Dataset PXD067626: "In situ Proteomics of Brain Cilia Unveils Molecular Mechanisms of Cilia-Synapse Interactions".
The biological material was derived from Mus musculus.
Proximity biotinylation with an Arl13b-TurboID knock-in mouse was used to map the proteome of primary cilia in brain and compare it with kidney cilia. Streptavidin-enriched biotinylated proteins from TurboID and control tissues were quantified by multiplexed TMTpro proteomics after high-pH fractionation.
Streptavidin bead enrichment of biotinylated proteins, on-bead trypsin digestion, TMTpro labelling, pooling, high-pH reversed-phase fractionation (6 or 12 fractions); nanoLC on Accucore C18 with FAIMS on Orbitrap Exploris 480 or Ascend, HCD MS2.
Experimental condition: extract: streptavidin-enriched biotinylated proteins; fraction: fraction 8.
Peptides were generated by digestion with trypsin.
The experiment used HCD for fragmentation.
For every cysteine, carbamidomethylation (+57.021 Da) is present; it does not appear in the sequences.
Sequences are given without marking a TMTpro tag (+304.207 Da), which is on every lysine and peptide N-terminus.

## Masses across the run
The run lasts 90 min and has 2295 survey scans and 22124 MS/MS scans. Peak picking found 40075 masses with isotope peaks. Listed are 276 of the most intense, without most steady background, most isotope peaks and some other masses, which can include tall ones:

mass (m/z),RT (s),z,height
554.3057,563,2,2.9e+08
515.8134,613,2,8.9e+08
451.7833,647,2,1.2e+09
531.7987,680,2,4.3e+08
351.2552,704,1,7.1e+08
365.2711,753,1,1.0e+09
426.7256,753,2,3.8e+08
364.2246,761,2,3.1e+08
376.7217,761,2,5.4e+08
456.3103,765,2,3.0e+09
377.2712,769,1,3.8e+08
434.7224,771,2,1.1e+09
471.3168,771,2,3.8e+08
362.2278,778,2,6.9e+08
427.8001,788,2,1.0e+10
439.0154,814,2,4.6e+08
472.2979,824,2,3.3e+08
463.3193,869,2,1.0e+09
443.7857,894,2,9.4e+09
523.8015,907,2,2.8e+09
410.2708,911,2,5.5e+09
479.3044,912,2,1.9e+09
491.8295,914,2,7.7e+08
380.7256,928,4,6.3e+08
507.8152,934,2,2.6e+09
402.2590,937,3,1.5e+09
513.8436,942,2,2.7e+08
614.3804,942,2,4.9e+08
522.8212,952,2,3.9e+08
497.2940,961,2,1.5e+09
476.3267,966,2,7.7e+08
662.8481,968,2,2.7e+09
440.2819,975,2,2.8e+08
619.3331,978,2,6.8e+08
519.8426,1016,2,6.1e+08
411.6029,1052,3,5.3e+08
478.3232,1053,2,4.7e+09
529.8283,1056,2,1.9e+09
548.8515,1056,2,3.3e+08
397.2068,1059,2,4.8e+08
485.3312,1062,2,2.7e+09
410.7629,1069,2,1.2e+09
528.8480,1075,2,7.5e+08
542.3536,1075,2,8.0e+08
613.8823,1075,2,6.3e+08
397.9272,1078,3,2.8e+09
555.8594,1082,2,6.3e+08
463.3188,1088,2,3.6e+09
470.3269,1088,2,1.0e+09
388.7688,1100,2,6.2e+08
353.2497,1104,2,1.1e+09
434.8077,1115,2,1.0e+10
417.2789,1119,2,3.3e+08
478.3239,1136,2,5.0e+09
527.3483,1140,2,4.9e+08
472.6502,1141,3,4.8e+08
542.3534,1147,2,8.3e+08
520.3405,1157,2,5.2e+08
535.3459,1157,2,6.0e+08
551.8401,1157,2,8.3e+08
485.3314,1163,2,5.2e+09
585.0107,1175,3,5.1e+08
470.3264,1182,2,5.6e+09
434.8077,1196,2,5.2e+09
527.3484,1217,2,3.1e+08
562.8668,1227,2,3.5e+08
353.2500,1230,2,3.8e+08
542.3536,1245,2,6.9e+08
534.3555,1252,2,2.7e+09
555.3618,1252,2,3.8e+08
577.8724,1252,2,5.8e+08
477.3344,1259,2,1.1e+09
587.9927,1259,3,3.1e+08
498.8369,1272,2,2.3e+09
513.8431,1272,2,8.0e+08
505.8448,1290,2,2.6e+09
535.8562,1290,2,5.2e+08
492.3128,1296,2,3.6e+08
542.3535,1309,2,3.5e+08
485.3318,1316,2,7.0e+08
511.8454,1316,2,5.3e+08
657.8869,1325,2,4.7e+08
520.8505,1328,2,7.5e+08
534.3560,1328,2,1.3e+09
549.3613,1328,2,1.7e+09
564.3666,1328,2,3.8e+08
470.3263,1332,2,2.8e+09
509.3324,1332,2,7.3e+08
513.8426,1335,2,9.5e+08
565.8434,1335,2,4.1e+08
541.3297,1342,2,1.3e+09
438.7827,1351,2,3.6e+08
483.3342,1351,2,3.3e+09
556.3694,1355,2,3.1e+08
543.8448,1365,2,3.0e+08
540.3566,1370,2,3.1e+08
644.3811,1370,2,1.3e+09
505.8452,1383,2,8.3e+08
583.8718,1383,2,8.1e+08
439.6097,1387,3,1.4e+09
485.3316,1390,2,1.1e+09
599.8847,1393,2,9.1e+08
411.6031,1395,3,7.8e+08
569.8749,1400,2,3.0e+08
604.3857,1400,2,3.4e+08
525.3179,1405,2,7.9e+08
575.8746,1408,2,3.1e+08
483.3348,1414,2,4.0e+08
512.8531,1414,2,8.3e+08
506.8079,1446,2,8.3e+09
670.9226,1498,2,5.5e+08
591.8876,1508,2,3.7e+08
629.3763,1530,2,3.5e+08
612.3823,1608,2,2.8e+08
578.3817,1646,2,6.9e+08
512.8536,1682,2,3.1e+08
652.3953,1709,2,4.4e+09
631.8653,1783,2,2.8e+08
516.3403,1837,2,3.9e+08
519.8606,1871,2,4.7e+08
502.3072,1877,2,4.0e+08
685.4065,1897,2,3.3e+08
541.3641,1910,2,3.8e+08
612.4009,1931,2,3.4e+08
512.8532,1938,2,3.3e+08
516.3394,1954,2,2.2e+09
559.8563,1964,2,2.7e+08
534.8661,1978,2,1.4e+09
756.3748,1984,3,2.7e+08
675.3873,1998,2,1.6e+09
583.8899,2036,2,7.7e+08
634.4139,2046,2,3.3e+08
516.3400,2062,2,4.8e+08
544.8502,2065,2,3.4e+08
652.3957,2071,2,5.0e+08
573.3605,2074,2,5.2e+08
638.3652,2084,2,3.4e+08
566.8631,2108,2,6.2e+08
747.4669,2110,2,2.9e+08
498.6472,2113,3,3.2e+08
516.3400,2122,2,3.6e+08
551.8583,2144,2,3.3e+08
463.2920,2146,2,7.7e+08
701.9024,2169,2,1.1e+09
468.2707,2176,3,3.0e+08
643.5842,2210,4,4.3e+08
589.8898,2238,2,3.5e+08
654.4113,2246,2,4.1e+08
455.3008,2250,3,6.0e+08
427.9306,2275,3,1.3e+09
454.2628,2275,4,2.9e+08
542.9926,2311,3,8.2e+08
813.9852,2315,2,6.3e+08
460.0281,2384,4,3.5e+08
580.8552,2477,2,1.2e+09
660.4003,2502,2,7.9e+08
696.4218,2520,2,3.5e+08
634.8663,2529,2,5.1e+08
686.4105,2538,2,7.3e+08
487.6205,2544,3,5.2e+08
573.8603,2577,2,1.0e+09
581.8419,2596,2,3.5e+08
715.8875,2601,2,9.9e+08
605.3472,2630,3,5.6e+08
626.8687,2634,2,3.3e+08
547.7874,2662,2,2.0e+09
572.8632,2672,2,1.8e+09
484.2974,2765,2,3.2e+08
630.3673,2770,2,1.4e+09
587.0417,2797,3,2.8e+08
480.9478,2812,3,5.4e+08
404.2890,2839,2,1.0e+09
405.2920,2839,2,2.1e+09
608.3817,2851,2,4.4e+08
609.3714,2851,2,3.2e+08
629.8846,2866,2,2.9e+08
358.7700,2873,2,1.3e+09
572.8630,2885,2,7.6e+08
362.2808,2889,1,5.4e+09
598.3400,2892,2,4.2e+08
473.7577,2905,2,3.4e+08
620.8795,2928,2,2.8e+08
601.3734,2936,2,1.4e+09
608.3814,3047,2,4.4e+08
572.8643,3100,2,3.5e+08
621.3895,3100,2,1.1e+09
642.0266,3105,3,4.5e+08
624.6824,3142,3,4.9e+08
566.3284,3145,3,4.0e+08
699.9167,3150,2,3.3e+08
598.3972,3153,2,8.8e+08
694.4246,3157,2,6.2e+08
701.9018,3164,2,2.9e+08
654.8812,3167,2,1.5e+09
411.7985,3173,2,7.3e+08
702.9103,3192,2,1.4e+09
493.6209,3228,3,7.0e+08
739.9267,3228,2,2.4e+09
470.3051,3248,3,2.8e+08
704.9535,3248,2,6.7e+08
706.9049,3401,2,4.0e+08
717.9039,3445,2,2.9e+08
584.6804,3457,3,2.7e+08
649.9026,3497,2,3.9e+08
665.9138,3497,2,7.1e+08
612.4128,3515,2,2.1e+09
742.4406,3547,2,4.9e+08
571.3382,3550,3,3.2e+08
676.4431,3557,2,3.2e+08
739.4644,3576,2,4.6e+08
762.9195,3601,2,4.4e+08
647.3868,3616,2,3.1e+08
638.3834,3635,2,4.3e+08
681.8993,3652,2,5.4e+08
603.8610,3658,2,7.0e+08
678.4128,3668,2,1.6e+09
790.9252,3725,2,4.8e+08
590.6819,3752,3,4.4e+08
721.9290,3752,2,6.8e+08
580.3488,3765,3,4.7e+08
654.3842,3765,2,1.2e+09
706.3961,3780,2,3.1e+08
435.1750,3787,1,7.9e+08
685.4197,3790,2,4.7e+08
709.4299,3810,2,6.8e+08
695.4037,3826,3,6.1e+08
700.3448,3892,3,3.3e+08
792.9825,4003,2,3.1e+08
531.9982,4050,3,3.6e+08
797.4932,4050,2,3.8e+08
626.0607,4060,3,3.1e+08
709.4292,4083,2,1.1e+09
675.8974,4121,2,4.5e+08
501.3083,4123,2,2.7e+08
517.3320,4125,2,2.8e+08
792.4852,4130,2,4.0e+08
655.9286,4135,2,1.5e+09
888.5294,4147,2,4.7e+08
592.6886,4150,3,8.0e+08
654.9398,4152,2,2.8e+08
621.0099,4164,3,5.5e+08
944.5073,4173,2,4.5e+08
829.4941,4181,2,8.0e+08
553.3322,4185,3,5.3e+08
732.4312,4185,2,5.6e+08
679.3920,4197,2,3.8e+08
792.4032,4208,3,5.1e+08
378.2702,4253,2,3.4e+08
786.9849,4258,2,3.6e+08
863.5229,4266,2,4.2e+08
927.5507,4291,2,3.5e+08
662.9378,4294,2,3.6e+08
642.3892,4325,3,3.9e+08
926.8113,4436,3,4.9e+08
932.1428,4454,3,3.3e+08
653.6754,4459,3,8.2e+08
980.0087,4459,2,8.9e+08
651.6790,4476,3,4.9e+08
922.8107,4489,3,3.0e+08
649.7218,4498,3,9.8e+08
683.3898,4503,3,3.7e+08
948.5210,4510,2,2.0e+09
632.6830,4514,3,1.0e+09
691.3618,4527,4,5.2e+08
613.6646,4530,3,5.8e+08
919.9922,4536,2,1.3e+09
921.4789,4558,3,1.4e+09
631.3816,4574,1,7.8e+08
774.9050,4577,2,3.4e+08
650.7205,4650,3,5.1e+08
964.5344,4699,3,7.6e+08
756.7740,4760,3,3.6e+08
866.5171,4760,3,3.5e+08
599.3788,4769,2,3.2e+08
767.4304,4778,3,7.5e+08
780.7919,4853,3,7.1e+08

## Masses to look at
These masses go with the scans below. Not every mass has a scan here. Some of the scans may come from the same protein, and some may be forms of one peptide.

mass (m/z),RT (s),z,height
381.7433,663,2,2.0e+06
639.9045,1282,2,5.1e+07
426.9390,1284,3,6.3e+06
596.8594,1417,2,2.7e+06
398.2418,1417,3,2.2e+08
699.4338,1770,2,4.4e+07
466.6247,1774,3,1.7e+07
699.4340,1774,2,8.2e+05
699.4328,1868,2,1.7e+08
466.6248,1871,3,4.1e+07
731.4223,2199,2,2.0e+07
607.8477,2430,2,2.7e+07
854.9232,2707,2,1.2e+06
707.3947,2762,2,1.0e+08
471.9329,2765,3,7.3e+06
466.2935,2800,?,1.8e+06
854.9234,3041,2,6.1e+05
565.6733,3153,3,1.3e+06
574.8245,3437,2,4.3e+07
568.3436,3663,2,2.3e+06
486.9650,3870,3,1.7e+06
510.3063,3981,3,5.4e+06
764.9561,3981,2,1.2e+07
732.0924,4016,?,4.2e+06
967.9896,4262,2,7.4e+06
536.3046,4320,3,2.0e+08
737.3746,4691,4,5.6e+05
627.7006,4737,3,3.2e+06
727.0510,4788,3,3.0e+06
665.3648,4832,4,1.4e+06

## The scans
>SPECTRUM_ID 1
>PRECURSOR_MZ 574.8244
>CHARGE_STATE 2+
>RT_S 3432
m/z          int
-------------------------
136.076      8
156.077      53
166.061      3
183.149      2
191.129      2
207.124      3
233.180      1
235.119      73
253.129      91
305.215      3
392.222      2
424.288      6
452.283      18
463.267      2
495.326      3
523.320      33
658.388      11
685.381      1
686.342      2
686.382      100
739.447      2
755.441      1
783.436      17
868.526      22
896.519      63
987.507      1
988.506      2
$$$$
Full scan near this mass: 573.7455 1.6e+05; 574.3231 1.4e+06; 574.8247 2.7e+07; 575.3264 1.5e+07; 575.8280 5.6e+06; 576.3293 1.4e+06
Peptide: FAYPIPH 99%
Assignments: 136.076 [imm. Y], 156.077 [y1], 235.119 [y2-H2O], 253.129 [y2], 305.215 [intact tag], 424.288 [a1], 452.283 [b1], 463.267 [y4], 495.326 [a2], 523.320 [b2], 658.388 [a3], 686.382 [b3], 755.441 [a4], 783.436 [b4], 868.526 [a5], 896.519 [b5]

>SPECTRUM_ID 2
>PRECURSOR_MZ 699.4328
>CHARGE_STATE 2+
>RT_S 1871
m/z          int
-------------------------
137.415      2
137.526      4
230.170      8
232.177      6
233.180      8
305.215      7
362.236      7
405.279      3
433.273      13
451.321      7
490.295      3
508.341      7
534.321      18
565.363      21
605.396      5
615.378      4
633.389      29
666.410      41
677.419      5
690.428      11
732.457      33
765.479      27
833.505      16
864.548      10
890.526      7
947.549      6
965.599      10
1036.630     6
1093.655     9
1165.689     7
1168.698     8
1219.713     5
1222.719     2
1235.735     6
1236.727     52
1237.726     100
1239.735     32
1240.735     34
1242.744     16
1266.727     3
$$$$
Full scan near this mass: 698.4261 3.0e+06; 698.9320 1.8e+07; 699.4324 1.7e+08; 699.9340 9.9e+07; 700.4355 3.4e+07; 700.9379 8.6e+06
Peptide: GATVVTGGK 99%
Assignments: 305.215 [intact tag], 362.236 [b1], 405.279 [a2], 433.273 [b2], 451.321 [y1], 508.341 [y2], 534.321 [b3], 565.363 [y3], 605.396 [a4], 615.378 [b4-H2O], 633.389 [b4], 666.410 [y4], 690.428 [parent-H2O++], 732.457 [b5], 765.479 [y5], 833.505 [b6], 864.548 [y6], 890.526 [b7], 947.549 [b8], 965.599 [y7], 1036.630 [y8]

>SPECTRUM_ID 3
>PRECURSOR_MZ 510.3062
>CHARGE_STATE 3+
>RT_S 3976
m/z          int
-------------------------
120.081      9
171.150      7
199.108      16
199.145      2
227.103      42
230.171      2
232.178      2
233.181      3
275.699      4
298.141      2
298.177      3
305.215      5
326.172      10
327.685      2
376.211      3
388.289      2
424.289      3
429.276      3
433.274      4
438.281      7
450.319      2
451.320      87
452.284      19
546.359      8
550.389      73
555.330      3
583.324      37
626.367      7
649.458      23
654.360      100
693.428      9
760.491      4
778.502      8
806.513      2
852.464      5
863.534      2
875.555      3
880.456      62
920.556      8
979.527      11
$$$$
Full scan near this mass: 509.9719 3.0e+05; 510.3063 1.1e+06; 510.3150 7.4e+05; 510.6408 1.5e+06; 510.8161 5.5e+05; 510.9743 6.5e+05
Peptide: FMAPEVVK 99%
Assignments: 120.081 [imm. F], 171.150 [int. VV-CO], 199.108 [int. PE-CO], 199.145 [int. VV], 227.103 [int. PE], 275.699 [y2++], 298.141 [int. APE], 305.215 [intact tag], 326.172 [int. PEV], 424.289 [a1], 429.276 [y5-H2O++], 438.281 [y5++], 451.320 [y1], 452.284 [b1], 550.389 [y2], 555.330 [a2], 583.324 [b2], 626.367 [a3], 649.458 [y3], 654.360 [b3], 760.491 [y4-H2O], 778.502 [y4], 852.464 [a5], 875.555 [y5], 880.456 [b5], 979.527 [b6]

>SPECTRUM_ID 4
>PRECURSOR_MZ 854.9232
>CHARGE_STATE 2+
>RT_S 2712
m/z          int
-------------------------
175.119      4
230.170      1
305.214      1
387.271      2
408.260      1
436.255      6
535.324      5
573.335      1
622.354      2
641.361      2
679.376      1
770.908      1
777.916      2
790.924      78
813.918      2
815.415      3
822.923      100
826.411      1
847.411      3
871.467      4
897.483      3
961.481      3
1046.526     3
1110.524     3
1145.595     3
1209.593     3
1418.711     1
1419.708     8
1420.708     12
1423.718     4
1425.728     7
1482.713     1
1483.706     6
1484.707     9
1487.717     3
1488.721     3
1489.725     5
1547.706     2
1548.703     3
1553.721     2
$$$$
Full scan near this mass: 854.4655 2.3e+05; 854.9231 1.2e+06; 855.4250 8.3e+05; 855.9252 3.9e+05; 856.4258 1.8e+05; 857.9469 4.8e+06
Peptide: MVSGM(ox)YM(ox)GELVR 90%
Assignments: 175.119 [y1], 305.214 [intact tag], 387.271 [y3], 408.260 [a1], 436.255 [b1], 535.324 [b2], 573.335 [y5], 622.354 [b3], 679.376 [b4], 822.923 [parent-CH4SO++], 826.411 [b5], 1110.524 [y10-CH4SO], 1209.593 [y11-CH4SO]

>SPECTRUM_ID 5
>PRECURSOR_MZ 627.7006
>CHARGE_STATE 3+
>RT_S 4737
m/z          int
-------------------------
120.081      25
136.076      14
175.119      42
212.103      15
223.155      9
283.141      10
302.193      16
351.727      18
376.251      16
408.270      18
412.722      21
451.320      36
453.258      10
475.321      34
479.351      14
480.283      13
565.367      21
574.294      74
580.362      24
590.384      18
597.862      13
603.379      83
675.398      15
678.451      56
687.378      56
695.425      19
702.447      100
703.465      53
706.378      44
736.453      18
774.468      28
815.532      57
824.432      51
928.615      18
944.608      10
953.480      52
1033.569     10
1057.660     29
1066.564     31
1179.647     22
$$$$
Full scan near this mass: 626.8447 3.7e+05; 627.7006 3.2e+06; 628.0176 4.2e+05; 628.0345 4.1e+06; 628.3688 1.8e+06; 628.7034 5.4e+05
Peptide: AVQVLIEHIGNLDR 99%
Assignments: 175.119 [y1], 376.251 [b1], 412.722 [y7++], 475.321 [b2], 574.294 [y5], 597.862 [b8++], 603.379 [b3], 687.378 [y6], 702.447 [b4], 815.532 [b5], 824.432 [y7], 928.615 [b6], 953.480 [y8], 1057.660 [b7], 1066.564 [y9], 1179.647 [y10]

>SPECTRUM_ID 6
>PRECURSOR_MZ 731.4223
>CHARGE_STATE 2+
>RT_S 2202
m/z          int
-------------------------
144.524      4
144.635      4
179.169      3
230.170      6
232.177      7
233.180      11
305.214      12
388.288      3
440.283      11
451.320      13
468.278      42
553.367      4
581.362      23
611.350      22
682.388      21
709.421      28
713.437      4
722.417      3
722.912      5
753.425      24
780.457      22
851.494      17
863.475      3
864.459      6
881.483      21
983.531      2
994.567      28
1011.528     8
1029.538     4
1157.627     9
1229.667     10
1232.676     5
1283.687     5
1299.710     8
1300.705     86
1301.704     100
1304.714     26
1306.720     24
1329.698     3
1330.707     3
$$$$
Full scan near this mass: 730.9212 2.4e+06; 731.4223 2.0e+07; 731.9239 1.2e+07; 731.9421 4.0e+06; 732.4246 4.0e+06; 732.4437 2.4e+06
Peptide: YIQAACK 99%
Assignments: 305.214 [intact tag], 440.283 [a1], 451.320 [y1], 468.278 [b1], 553.367 [a2], 581.362 [b2], 611.350 [y2], 682.388 [y3], 709.421 [b3], 722.417 [parent-H2O++], 722.912 [parent-NH3++], 753.425 [y4], 780.457 [b4], 851.494 [b5], 864.459 [y5-NH3], 881.483 [y5], 983.531 [a6], 994.567 [y6], 1011.528 [b6]

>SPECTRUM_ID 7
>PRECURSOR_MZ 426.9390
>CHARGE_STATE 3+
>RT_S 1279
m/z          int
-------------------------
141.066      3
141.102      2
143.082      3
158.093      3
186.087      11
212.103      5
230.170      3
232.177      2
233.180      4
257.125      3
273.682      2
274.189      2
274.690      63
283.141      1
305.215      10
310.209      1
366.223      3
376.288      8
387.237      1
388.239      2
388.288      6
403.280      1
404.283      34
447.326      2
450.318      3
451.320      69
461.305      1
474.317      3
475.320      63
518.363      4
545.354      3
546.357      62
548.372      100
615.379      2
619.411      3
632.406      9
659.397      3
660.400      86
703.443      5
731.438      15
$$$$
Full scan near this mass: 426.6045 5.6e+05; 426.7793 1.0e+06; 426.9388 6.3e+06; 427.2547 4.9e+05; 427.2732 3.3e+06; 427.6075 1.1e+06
Peptide: VAANAPK 99%
Assignments: 143.082 [int. AA], 158.093 [int. AN-CO], 186.087 [int. AN], 257.125 [int. AAN], 274.690 [y2++], 283.141 [int. NAP], 305.215 [intact tag], 310.209 [y3++], 376.288 [a1], 404.283 [b1], 447.326 [a2], 451.320 [y1], 475.320 [b2], 518.363 [a3], 546.357 [b3], 548.372 [y2], 619.411 [y3], 632.406 [a4], 660.400 [b4], 703.443 [a5], 731.438 [b5]

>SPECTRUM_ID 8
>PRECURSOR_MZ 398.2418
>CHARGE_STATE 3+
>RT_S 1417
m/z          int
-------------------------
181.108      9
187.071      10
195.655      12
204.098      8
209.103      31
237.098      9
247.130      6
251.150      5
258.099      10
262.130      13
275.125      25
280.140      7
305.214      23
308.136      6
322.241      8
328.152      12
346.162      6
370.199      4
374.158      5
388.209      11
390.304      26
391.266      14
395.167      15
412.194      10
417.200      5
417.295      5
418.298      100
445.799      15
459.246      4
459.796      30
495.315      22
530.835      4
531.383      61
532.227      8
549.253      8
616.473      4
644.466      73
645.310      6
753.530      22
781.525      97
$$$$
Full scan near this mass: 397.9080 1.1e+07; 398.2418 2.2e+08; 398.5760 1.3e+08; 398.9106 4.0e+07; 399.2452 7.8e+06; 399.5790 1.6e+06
Peptide: ILLHHAAN 99%
Assignments: 181.108 [int. HA-CO], 187.071 [y2-NH3], 204.098 [y2], 209.103 [int. HA], 247.130 [int. HH-CO], 251.150 [int. LH], 275.125 [int. HH], 280.140 [int. HAA], 305.214 [intact tag], 346.162 [int. HHA], 388.209 [int. LHH], 390.304 [a1], 391.266 [b4++], 395.167 [y4-NH3], 412.194 [y4], 417.200 [int. HHAA], 418.298 [b1], 459.246 [int. LHHA], 459.796 [b5++], 495.315 [b6++], 530.835 [b7++], 531.383 [b2], 532.227 [y5-NH3], 549.253 [y5], 616.473 [a3], 644.466 [b3], 645.310 [y6-NH3], 753.530 [a4], 781.525 [b4]

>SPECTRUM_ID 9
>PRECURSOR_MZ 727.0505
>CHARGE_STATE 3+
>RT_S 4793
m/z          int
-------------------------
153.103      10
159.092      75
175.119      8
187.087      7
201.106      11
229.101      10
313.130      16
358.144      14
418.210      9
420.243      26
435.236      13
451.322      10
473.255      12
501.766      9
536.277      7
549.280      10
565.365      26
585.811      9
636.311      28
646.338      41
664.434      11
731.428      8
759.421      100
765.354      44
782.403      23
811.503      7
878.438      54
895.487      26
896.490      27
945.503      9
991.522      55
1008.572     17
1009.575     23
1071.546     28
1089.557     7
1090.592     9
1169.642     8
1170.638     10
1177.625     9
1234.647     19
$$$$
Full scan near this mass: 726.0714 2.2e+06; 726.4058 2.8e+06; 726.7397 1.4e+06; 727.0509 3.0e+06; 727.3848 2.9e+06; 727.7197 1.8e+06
Peptide: DPELWGSVLLESNPYR 99%
Assignments: 159.092 [imm. W], 175.119 [y1], 418.210 [y3-NH3], 420.243 [b1], 435.236 [y3], 549.280 [y4], 636.311 [y5], 646.338 [b3], 731.428 [a4], 759.421 [b4], 765.354 [y6], 878.438 [y7], 945.503 [b5], 991.522 [y8], 1071.546 [b7-H2O], 1089.557 [b7], 1090.592 [y9], 1177.625 [y10], 1234.647 [y11]
Likely also present: AFDSGIIPMEFVNK (3+, m/z 726.07): 451.322 [y1], 565.365 [y2], 664.434 [y3], 782.403 [b5], 811.503 [y4], 895.487 [b6], 1008.572 [b7]

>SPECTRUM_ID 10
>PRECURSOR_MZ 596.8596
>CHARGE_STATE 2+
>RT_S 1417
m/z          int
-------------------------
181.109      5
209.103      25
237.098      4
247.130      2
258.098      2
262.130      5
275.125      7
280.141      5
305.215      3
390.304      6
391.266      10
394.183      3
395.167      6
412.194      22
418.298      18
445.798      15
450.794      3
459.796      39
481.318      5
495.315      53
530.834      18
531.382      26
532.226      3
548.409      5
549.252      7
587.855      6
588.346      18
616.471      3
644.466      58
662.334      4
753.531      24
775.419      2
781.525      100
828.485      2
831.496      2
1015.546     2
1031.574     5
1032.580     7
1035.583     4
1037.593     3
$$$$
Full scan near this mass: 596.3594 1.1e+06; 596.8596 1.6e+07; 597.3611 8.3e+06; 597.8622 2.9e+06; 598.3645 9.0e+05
Same neutral mass as scan 8, in a different charge state and at about the same time. Shared peaks include that scan's b3, b4, b4++, b5++, b6++, b7++, y4 and y5.
Peptide: ILLHHAAN 99%
Assignments: 181.109 [int. HA-CO], 209.103 [int. HA], 247.130 [int. HH-CO], 275.125 [int. HH], 280.141 [int. HAA], 305.215 [intact tag], 390.304 [a1], 391.266 [b4++], 394.183 [y4-H2O], 395.167 [y4-NH3], 412.194 [y4], 418.298 [b1], 450.794 [b5-H2O++], 459.796 [b5++], 495.315 [b6++], 530.834 [b7++], 531.382 [b2], 532.226 [y5-NH3], 549.252 [y5], 587.855 [parent-H2O++], 588.346 [parent-NH3++], 616.471 [a3], 644.466 [b3], 662.334 [y6], 753.531 [a4], 775.419 [y7], 781.525 [b4]

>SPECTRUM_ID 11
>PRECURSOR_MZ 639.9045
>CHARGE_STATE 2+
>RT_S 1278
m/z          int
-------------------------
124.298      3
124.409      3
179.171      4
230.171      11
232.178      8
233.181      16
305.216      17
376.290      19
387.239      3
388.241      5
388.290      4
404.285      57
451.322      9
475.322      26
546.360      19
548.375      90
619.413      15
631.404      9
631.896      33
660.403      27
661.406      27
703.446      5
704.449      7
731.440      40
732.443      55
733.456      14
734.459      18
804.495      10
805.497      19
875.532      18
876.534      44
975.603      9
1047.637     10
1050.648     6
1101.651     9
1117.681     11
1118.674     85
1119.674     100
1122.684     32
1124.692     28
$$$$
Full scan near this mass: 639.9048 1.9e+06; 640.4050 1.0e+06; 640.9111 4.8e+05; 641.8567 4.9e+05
Same neutral mass as scan 7, in a different charge state and at about the same time. The peaks in common include scan 7's b1, b2, b3, b4, b5, y1, y2 and y3.
Peptide: VAANAPK 99%
Assignments: 305.216 [intact tag], 376.290 [a1], 404.285 [b1], 451.322 [y1], 475.322 [b2], 546.360 [b3], 548.375 [y2], 619.413 [y3], 660.403 [b4], 703.446 [a5], 731.440 [b5], 733.456 [y4], 804.495 [y5], 875.532 [y6]

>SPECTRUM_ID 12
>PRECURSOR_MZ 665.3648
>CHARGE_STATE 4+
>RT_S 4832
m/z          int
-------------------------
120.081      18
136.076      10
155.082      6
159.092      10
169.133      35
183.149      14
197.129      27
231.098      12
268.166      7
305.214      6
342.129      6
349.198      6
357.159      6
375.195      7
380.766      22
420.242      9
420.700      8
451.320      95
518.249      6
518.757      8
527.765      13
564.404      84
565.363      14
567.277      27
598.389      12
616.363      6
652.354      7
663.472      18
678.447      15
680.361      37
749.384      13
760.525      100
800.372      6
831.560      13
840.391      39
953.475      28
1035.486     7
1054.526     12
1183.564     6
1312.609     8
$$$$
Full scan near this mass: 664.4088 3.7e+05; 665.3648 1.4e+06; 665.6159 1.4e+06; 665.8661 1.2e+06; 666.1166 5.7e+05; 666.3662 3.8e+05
Peptide: DM(ox)LCITEETFGPLAPVIK 99%
Assignments: 120.081 [imm. F], 155.082 [int. GP], 169.133 [int. PV-CO], 197.129 [int. PV], 231.098 [int. TE], 268.166 [int. GPL], 305.214 [intact tag], 380.766 [y4++], 420.242 [b1], 451.320 [y1], 564.404 [y2], 567.277 [b2], 616.363 [b3-CH4SO], 663.472 [y3], 680.361 [b3], 760.525 [y4], 831.560 [y5], 840.391 [b4], 953.475 [b5], 1054.526 [b6], 1183.564 [b7], 1312.609 [b8]

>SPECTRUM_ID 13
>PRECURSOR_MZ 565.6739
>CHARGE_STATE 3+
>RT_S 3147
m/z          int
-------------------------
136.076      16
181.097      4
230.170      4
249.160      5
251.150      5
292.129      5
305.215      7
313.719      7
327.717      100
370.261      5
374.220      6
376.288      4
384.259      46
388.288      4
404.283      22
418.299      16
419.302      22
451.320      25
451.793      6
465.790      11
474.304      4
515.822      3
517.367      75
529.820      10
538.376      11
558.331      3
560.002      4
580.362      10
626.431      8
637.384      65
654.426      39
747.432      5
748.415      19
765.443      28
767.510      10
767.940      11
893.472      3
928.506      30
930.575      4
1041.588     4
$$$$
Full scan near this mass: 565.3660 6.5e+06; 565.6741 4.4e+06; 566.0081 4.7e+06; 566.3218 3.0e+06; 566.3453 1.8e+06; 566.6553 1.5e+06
Peptide: VLHLYQGEK 99%
Assignments: 136.076 [imm. Y], 251.150 [int. LH], 292.129 [int. YQ], 305.215 [intact tag], 327.717 [b3++], 374.220 [y4-H2O++], 376.288 [a1], 384.259 [b4++], 404.283 [b1], 451.320 [y1], 465.790 [b5++], 517.367 [b2], 529.820 [b6++], 558.331 [b7++], 560.002 [parent-NH3+++], 580.362 [y2], 626.431 [a3], 637.384 [y3], 654.426 [b3], 747.432 [y4-H2O], 748.415 [y4-NH3], 765.443 [y4], 767.510 [b4], 928.506 [y5], 930.575 [b5], 1041.588 [y6]

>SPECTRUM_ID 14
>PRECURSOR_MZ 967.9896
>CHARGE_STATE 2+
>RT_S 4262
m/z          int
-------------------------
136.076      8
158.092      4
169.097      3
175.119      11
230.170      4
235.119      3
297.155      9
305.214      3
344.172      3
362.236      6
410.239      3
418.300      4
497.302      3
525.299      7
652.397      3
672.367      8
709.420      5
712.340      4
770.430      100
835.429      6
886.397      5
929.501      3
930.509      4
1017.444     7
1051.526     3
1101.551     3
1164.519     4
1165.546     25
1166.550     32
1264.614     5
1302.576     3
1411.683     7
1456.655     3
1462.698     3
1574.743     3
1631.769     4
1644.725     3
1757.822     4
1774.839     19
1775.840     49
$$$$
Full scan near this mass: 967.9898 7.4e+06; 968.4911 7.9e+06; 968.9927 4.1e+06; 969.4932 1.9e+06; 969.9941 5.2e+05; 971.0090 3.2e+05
Peptide: GYFYSQDPAQIWR 99%
Assignments: 136.076 [imm. Y], 158.092 [y1-NH3], 169.097 [int. PA], 175.119 [y1], 297.155 [int. PAQ], 305.214 [intact tag], 344.172 [y2-NH3], 362.236 [b1], 410.239 [int. PAQI], 497.302 [a2], 525.299 [b2], 672.367 [b3], 770.430 [y6], 835.429 [b4], 1165.546 [b7], 1166.550 [b7 M+1]

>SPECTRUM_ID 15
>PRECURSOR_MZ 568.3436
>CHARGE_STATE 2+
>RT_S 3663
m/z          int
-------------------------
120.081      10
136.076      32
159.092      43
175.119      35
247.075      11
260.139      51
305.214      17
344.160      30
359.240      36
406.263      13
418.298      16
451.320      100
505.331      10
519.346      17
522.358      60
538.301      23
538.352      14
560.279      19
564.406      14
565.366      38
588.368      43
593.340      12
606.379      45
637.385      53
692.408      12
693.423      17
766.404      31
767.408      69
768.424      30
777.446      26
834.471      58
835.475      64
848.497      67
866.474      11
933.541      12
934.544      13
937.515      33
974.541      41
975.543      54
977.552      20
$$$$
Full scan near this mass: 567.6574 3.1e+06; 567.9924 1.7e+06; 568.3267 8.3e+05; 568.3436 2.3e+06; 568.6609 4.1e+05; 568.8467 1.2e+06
Peptide: LFPDAIR 60%
Assignments: 120.081 [imm. F], 175.119 [y1], 305.214 [intact tag], 359.240 [y3], 418.298 [b1], 565.366 [b2], 777.446 [b4]

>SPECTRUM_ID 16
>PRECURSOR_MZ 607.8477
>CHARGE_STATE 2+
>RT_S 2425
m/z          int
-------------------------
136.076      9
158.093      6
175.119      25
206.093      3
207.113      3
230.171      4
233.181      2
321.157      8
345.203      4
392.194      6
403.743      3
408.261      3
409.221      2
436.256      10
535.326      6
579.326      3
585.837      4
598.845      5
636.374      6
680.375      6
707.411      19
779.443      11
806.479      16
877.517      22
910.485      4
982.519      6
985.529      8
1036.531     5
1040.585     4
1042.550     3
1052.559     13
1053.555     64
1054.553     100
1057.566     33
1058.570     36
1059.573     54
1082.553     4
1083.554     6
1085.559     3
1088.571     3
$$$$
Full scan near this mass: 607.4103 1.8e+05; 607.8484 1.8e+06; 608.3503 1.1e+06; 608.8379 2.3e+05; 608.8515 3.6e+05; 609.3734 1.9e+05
Peptide: MVTAVAYR 99%
Assignments: 136.076 [imm. Y], 158.093 [y1-NH3], 175.119 [y1], 321.157 [y2-NH3], 392.194 [y3-NH3], 408.261 [a1], 409.221 [y3], 436.256 [b1], 535.326 [b2], 579.326 [y5], 598.845 [parent-H2O++], 636.374 [b3], 680.375 [y6], 707.411 [b4], 779.443 [y7], 806.479 [b5], 877.517 [b6], 1040.585 [b7]

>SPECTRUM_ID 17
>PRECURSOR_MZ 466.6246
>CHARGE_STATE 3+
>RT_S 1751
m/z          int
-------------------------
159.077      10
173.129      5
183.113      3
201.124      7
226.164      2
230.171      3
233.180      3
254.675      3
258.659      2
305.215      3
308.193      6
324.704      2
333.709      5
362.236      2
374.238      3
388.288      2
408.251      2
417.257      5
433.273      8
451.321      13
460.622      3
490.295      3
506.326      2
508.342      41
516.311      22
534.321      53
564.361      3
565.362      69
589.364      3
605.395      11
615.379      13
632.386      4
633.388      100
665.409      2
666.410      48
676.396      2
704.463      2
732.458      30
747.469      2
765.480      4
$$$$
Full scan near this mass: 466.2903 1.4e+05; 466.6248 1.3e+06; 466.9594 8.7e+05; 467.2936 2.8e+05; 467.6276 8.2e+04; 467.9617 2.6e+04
Same neutral mass as scan 2, in a different charge state, but 2 min earlier. Shared peaks include scan 2's b3, b4, b5, y1, y2, y3, y4 and y5.
Peptide: GATVVTGGK 99%
Assignments: 159.077 [int. TG], 173.129 [int. TV-CO], 183.113 [int. TV-H2O], 201.124 [int. TV], 226.164 [y1++], 254.675 [y2++], 305.215 [intact tag], 324.704 [y4-H2O++], 333.709 [y4++], 362.236 [b1], 374.238 [y5-H2O++], 433.273 [b2], 451.321 [y1], 460.622 [parent-H2O+++], 506.326 [a3], 508.342 [y2], 516.311 [b3-H2O], 534.321 [b3], 565.362 [y3], 605.395 [a4], 615.379 [b4-H2O], 633.388 [b4], 666.410 [y4], 704.463 [a5], 732.458 [b5], 747.469 [y5-H2O], 765.480 [y5]

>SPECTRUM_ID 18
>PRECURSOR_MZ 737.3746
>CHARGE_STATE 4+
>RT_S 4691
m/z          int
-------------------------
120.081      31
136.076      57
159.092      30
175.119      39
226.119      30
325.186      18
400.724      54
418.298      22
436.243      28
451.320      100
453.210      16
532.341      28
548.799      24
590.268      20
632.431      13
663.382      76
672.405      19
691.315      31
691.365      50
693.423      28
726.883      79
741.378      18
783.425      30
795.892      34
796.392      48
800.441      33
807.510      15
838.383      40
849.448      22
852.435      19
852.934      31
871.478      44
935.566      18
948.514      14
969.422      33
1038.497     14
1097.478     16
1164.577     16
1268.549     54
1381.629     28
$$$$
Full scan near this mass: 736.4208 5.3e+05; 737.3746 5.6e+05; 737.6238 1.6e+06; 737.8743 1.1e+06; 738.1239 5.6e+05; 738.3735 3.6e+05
Peptide: NLMHAPQVADAILGNQMFTHYDR 98%
Assignments: 120.081 [imm. F], 136.076 [imm. Y], 175.119 [y1], 226.119 [int. PQ], 325.186 [int. PQV], 400.724 [b4++], 436.243 [b5++], 453.210 [y3], 532.341 [b2], 548.799 [b7++], 590.268 [y4], 663.382 [b3], 691.315 [y5], 691.365 [b10++], 726.883 [b11++], 783.425 [b12++], 800.441 [b4], 838.383 [y6], 871.478 [b5], 969.422 [y7], 1038.497 [y18++], 1097.478 [y8], 1268.549 [y10], 1381.629 [y11]

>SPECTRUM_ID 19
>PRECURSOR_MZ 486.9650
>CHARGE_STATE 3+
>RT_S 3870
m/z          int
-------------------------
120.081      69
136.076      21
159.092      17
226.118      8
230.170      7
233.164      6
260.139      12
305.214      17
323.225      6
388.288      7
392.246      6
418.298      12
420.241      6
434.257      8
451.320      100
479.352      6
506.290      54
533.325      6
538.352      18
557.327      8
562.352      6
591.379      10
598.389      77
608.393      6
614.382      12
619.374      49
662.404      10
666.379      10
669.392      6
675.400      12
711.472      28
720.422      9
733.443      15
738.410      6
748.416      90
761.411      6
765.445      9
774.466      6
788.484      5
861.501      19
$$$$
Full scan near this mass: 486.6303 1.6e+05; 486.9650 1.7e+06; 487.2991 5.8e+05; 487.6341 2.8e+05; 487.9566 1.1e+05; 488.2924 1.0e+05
Peptide: SNLELFK 99%
Assignments: 120.081 [imm. F], 305.214 [intact tag], 392.246 [b1], 451.320 [y1], 506.290 [b2], 591.379 [a3], 598.389 [y2], 619.374 [b3], 711.472 [y3], 720.422 [a4], 748.416 [b4], 861.501 [b5]

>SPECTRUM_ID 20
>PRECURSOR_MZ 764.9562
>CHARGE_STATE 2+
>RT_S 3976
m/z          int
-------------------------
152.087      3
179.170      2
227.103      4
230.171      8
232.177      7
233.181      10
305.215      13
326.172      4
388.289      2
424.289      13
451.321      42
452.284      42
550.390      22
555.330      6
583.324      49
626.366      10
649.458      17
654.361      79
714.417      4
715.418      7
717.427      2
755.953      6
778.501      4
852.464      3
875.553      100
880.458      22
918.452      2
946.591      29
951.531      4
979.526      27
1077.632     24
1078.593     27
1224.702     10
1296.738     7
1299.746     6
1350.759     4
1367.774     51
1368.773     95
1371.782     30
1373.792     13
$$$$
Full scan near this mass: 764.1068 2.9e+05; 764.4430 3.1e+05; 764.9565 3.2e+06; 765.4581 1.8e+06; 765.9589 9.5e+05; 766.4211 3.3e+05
The same neutral mass as scan 3, at another charge and at about the same time. Shared peaks include that scan's b3, b5, b6, y1, y2, y3, y4 and y5.
Peptide: FMAPEVVK 99%
Assignments: 227.103 [int. PE], 305.215 [intact tag], 326.172 [int. PEV], 424.289 [a1], 451.321 [y1], 452.284 [b1], 550.390 [y2], 555.330 [a2], 583.324 [b2], 626.366 [a3], 649.458 [y3], 654.361 [b3], 755.953 [parent-H2O++], 778.501 [y4], 852.464 [a5], 875.553 [y5], 880.458 [b5], 946.591 [y6], 951.531 [a6], 979.526 [b6], 1077.632 [y7], 1078.593 [b7]

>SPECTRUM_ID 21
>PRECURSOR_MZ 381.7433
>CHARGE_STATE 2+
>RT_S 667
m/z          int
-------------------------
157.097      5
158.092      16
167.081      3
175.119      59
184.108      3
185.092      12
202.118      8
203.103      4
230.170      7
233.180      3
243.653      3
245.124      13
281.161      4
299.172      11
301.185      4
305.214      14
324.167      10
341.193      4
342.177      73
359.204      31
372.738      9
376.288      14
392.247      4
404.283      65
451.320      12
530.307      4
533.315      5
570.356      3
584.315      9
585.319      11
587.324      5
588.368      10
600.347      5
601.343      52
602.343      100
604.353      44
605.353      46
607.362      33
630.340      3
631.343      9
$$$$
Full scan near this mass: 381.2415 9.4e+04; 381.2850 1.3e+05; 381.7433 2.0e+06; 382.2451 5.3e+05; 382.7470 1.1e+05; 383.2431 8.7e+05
Peptide: unassigned

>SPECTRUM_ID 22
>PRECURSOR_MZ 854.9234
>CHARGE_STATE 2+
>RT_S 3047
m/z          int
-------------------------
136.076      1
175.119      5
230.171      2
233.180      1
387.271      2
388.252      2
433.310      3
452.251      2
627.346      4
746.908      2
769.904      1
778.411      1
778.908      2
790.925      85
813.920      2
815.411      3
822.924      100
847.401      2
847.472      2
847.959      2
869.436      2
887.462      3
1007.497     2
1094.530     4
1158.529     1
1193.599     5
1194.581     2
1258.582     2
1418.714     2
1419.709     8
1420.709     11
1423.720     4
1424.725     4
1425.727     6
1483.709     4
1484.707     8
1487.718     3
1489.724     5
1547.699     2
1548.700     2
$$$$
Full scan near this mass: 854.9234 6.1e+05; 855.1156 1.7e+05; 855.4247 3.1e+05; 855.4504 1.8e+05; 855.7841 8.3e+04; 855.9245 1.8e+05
Peptide: M(ox)VSGM(ox)YMGELVR 50%; or M(ox)VSGMYM(ox)GELVR 35%
Assignments for the first candidate: 136.076 [imm. Y], 175.119 [y1], 387.271 [y3], 452.251 [b1], 778.411 [b5-CH4SO], 822.924 [parent-CH4SO++], 1007.497 [y9-CH4SO], 1094.530 [y10-CH4SO], 1158.529 [y10], 1193.599 [y11-CH4SO], 1258.582 [b9-CH4SO]

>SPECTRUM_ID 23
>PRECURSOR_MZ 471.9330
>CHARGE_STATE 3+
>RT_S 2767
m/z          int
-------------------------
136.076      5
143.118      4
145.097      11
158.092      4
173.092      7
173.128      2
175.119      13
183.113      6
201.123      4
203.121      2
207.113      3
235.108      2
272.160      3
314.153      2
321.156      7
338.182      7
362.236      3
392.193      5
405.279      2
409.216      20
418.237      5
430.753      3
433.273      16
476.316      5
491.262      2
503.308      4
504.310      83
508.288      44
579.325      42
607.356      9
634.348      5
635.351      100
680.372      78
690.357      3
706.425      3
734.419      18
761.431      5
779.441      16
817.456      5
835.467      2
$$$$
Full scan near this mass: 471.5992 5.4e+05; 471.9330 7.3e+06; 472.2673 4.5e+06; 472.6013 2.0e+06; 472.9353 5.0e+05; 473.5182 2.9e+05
Against scan 16, this peptide measures about 199.10 Da heavier. The peaks in common include that scan's y1, y3, y5, y6 and y7. Moved by the same mass: scan 16's b1 to 635.351 (b4 here), b2 to 734.419 (b5 here), b3 to 835.467 (b6 here).
Peptide: GAAMVTAVAYR 99%
Assignments: 136.076 [imm. Y], 145.097 [int. TA-CO], 158.092 [y1-NH3], 173.092 [int. TA], 173.128 [int. VT-CO], 175.119 [y1], 183.113 [int. VT-H2O], 201.123 [int. VT], 207.113 [int. AY-CO], 235.108 [int. AY], 272.160 [int. VTA], 321.156 [y2-NH3], 338.182 [y2], 362.236 [b1], 392.193 [y3-NH3], 405.279 [a2], 409.216 [y3], 433.273 [b2], 476.316 [a3], 491.262 [y9++], 504.310 [b3], 508.288 [y4], 579.325 [y5], 607.356 [a4], 635.351 [b4], 680.372 [y6], 706.425 [a5], 734.419 [b5], 761.431 [y7-H2O], 779.441 [y7], 817.456 [b6-H2O], 835.467 [b6]

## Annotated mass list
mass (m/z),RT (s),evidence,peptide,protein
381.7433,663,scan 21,unassigned,-
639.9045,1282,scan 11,VAANAPK,Cltc
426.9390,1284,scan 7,VAANAPK,Cltc
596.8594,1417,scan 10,ILLHHAAN,Aldh5a1
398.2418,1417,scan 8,ILLHHAAN,Aldh5a1
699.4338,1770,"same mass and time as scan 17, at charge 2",GATVVTGGK,Aldh5a1
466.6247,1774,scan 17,GATVVTGGK,Aldh5a1
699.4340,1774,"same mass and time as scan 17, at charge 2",GATVVTGGK,Aldh5a1
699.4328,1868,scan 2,GATVVTGGK,Aldh5a1
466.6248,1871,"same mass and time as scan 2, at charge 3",GATVVTGGK,Aldh5a1
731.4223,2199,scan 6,YIQAACK,Cltc
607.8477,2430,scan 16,MVTAVAYR,Hk1 (or a close relative)
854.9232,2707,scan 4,MVSGM(ox)YM(ox)GELVR,Hk1
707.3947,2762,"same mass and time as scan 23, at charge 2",GAAMVTAVAYR,Hk1 (or a close relative)
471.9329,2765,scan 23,GAAMVTAVAYR,Hk1 (or a close relative)
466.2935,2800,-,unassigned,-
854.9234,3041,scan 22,M(ox)VSGM(ox)YMGELVR (site uncertain),Hk1
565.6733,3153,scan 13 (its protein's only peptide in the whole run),VLHLYQGEK,Fam120b (rests on one peptide)
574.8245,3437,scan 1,FAYPIPH,Cask
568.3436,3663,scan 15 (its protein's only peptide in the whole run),LFPDAIR (uncertain),"Bfar, if the peptide is right (rests on one peptide)"
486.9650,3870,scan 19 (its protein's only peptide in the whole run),SNLELFK,U2surp (rests on one peptide)
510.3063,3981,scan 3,FMAPEVVK,Cask
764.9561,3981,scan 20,FMAPEVVK,Cask
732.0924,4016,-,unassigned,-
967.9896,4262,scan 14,GYFYSQDPAQIWR,Aldh5a1
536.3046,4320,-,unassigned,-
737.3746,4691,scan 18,NLMHAPQVADAILGNQMFTHYDR,Cltc
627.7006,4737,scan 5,AVQVLIEHIGNLDR,Cltc
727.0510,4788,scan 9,DPELWGSVLLESNPYR,Cltc
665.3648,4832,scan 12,DM(ox)LCITEETFGPLAPVIK,Aldh5a1

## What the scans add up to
- Scans 1, 3 and 20: 2 peptides of Peripheral plasma membrane protein CASK (Cask, O70589). These scans cover residues 185-192 and 767-773 of its 926 residues.
- Scans 2, 8, 10, 12, 14 and 17: 4 peptides of Succinate-semialdehyde dehydrogenase, mitochondrial (Aldh5a1, Q8BWF0). These scans cover residues 279-286, 391-399, 419-436 and 456-468 of its 523 residues.
- Scans 4, 16, 22 and 23: 3 peptides of Hexokinase-1 (Hk1, P17710). These scans cover residues 352-363 and 508-518 of its 974 residues. 2 of the peptides could also come from a close relative.
- Scans 5, 6, 7, 9, 11 and 18: 5 peptides of Clathrin heavy chain 1 (Cltc, Q68FD5). These scans cover residues 383-389, 588-610, 731-737, 952-967 and 1081-1094 of its 1675 residues.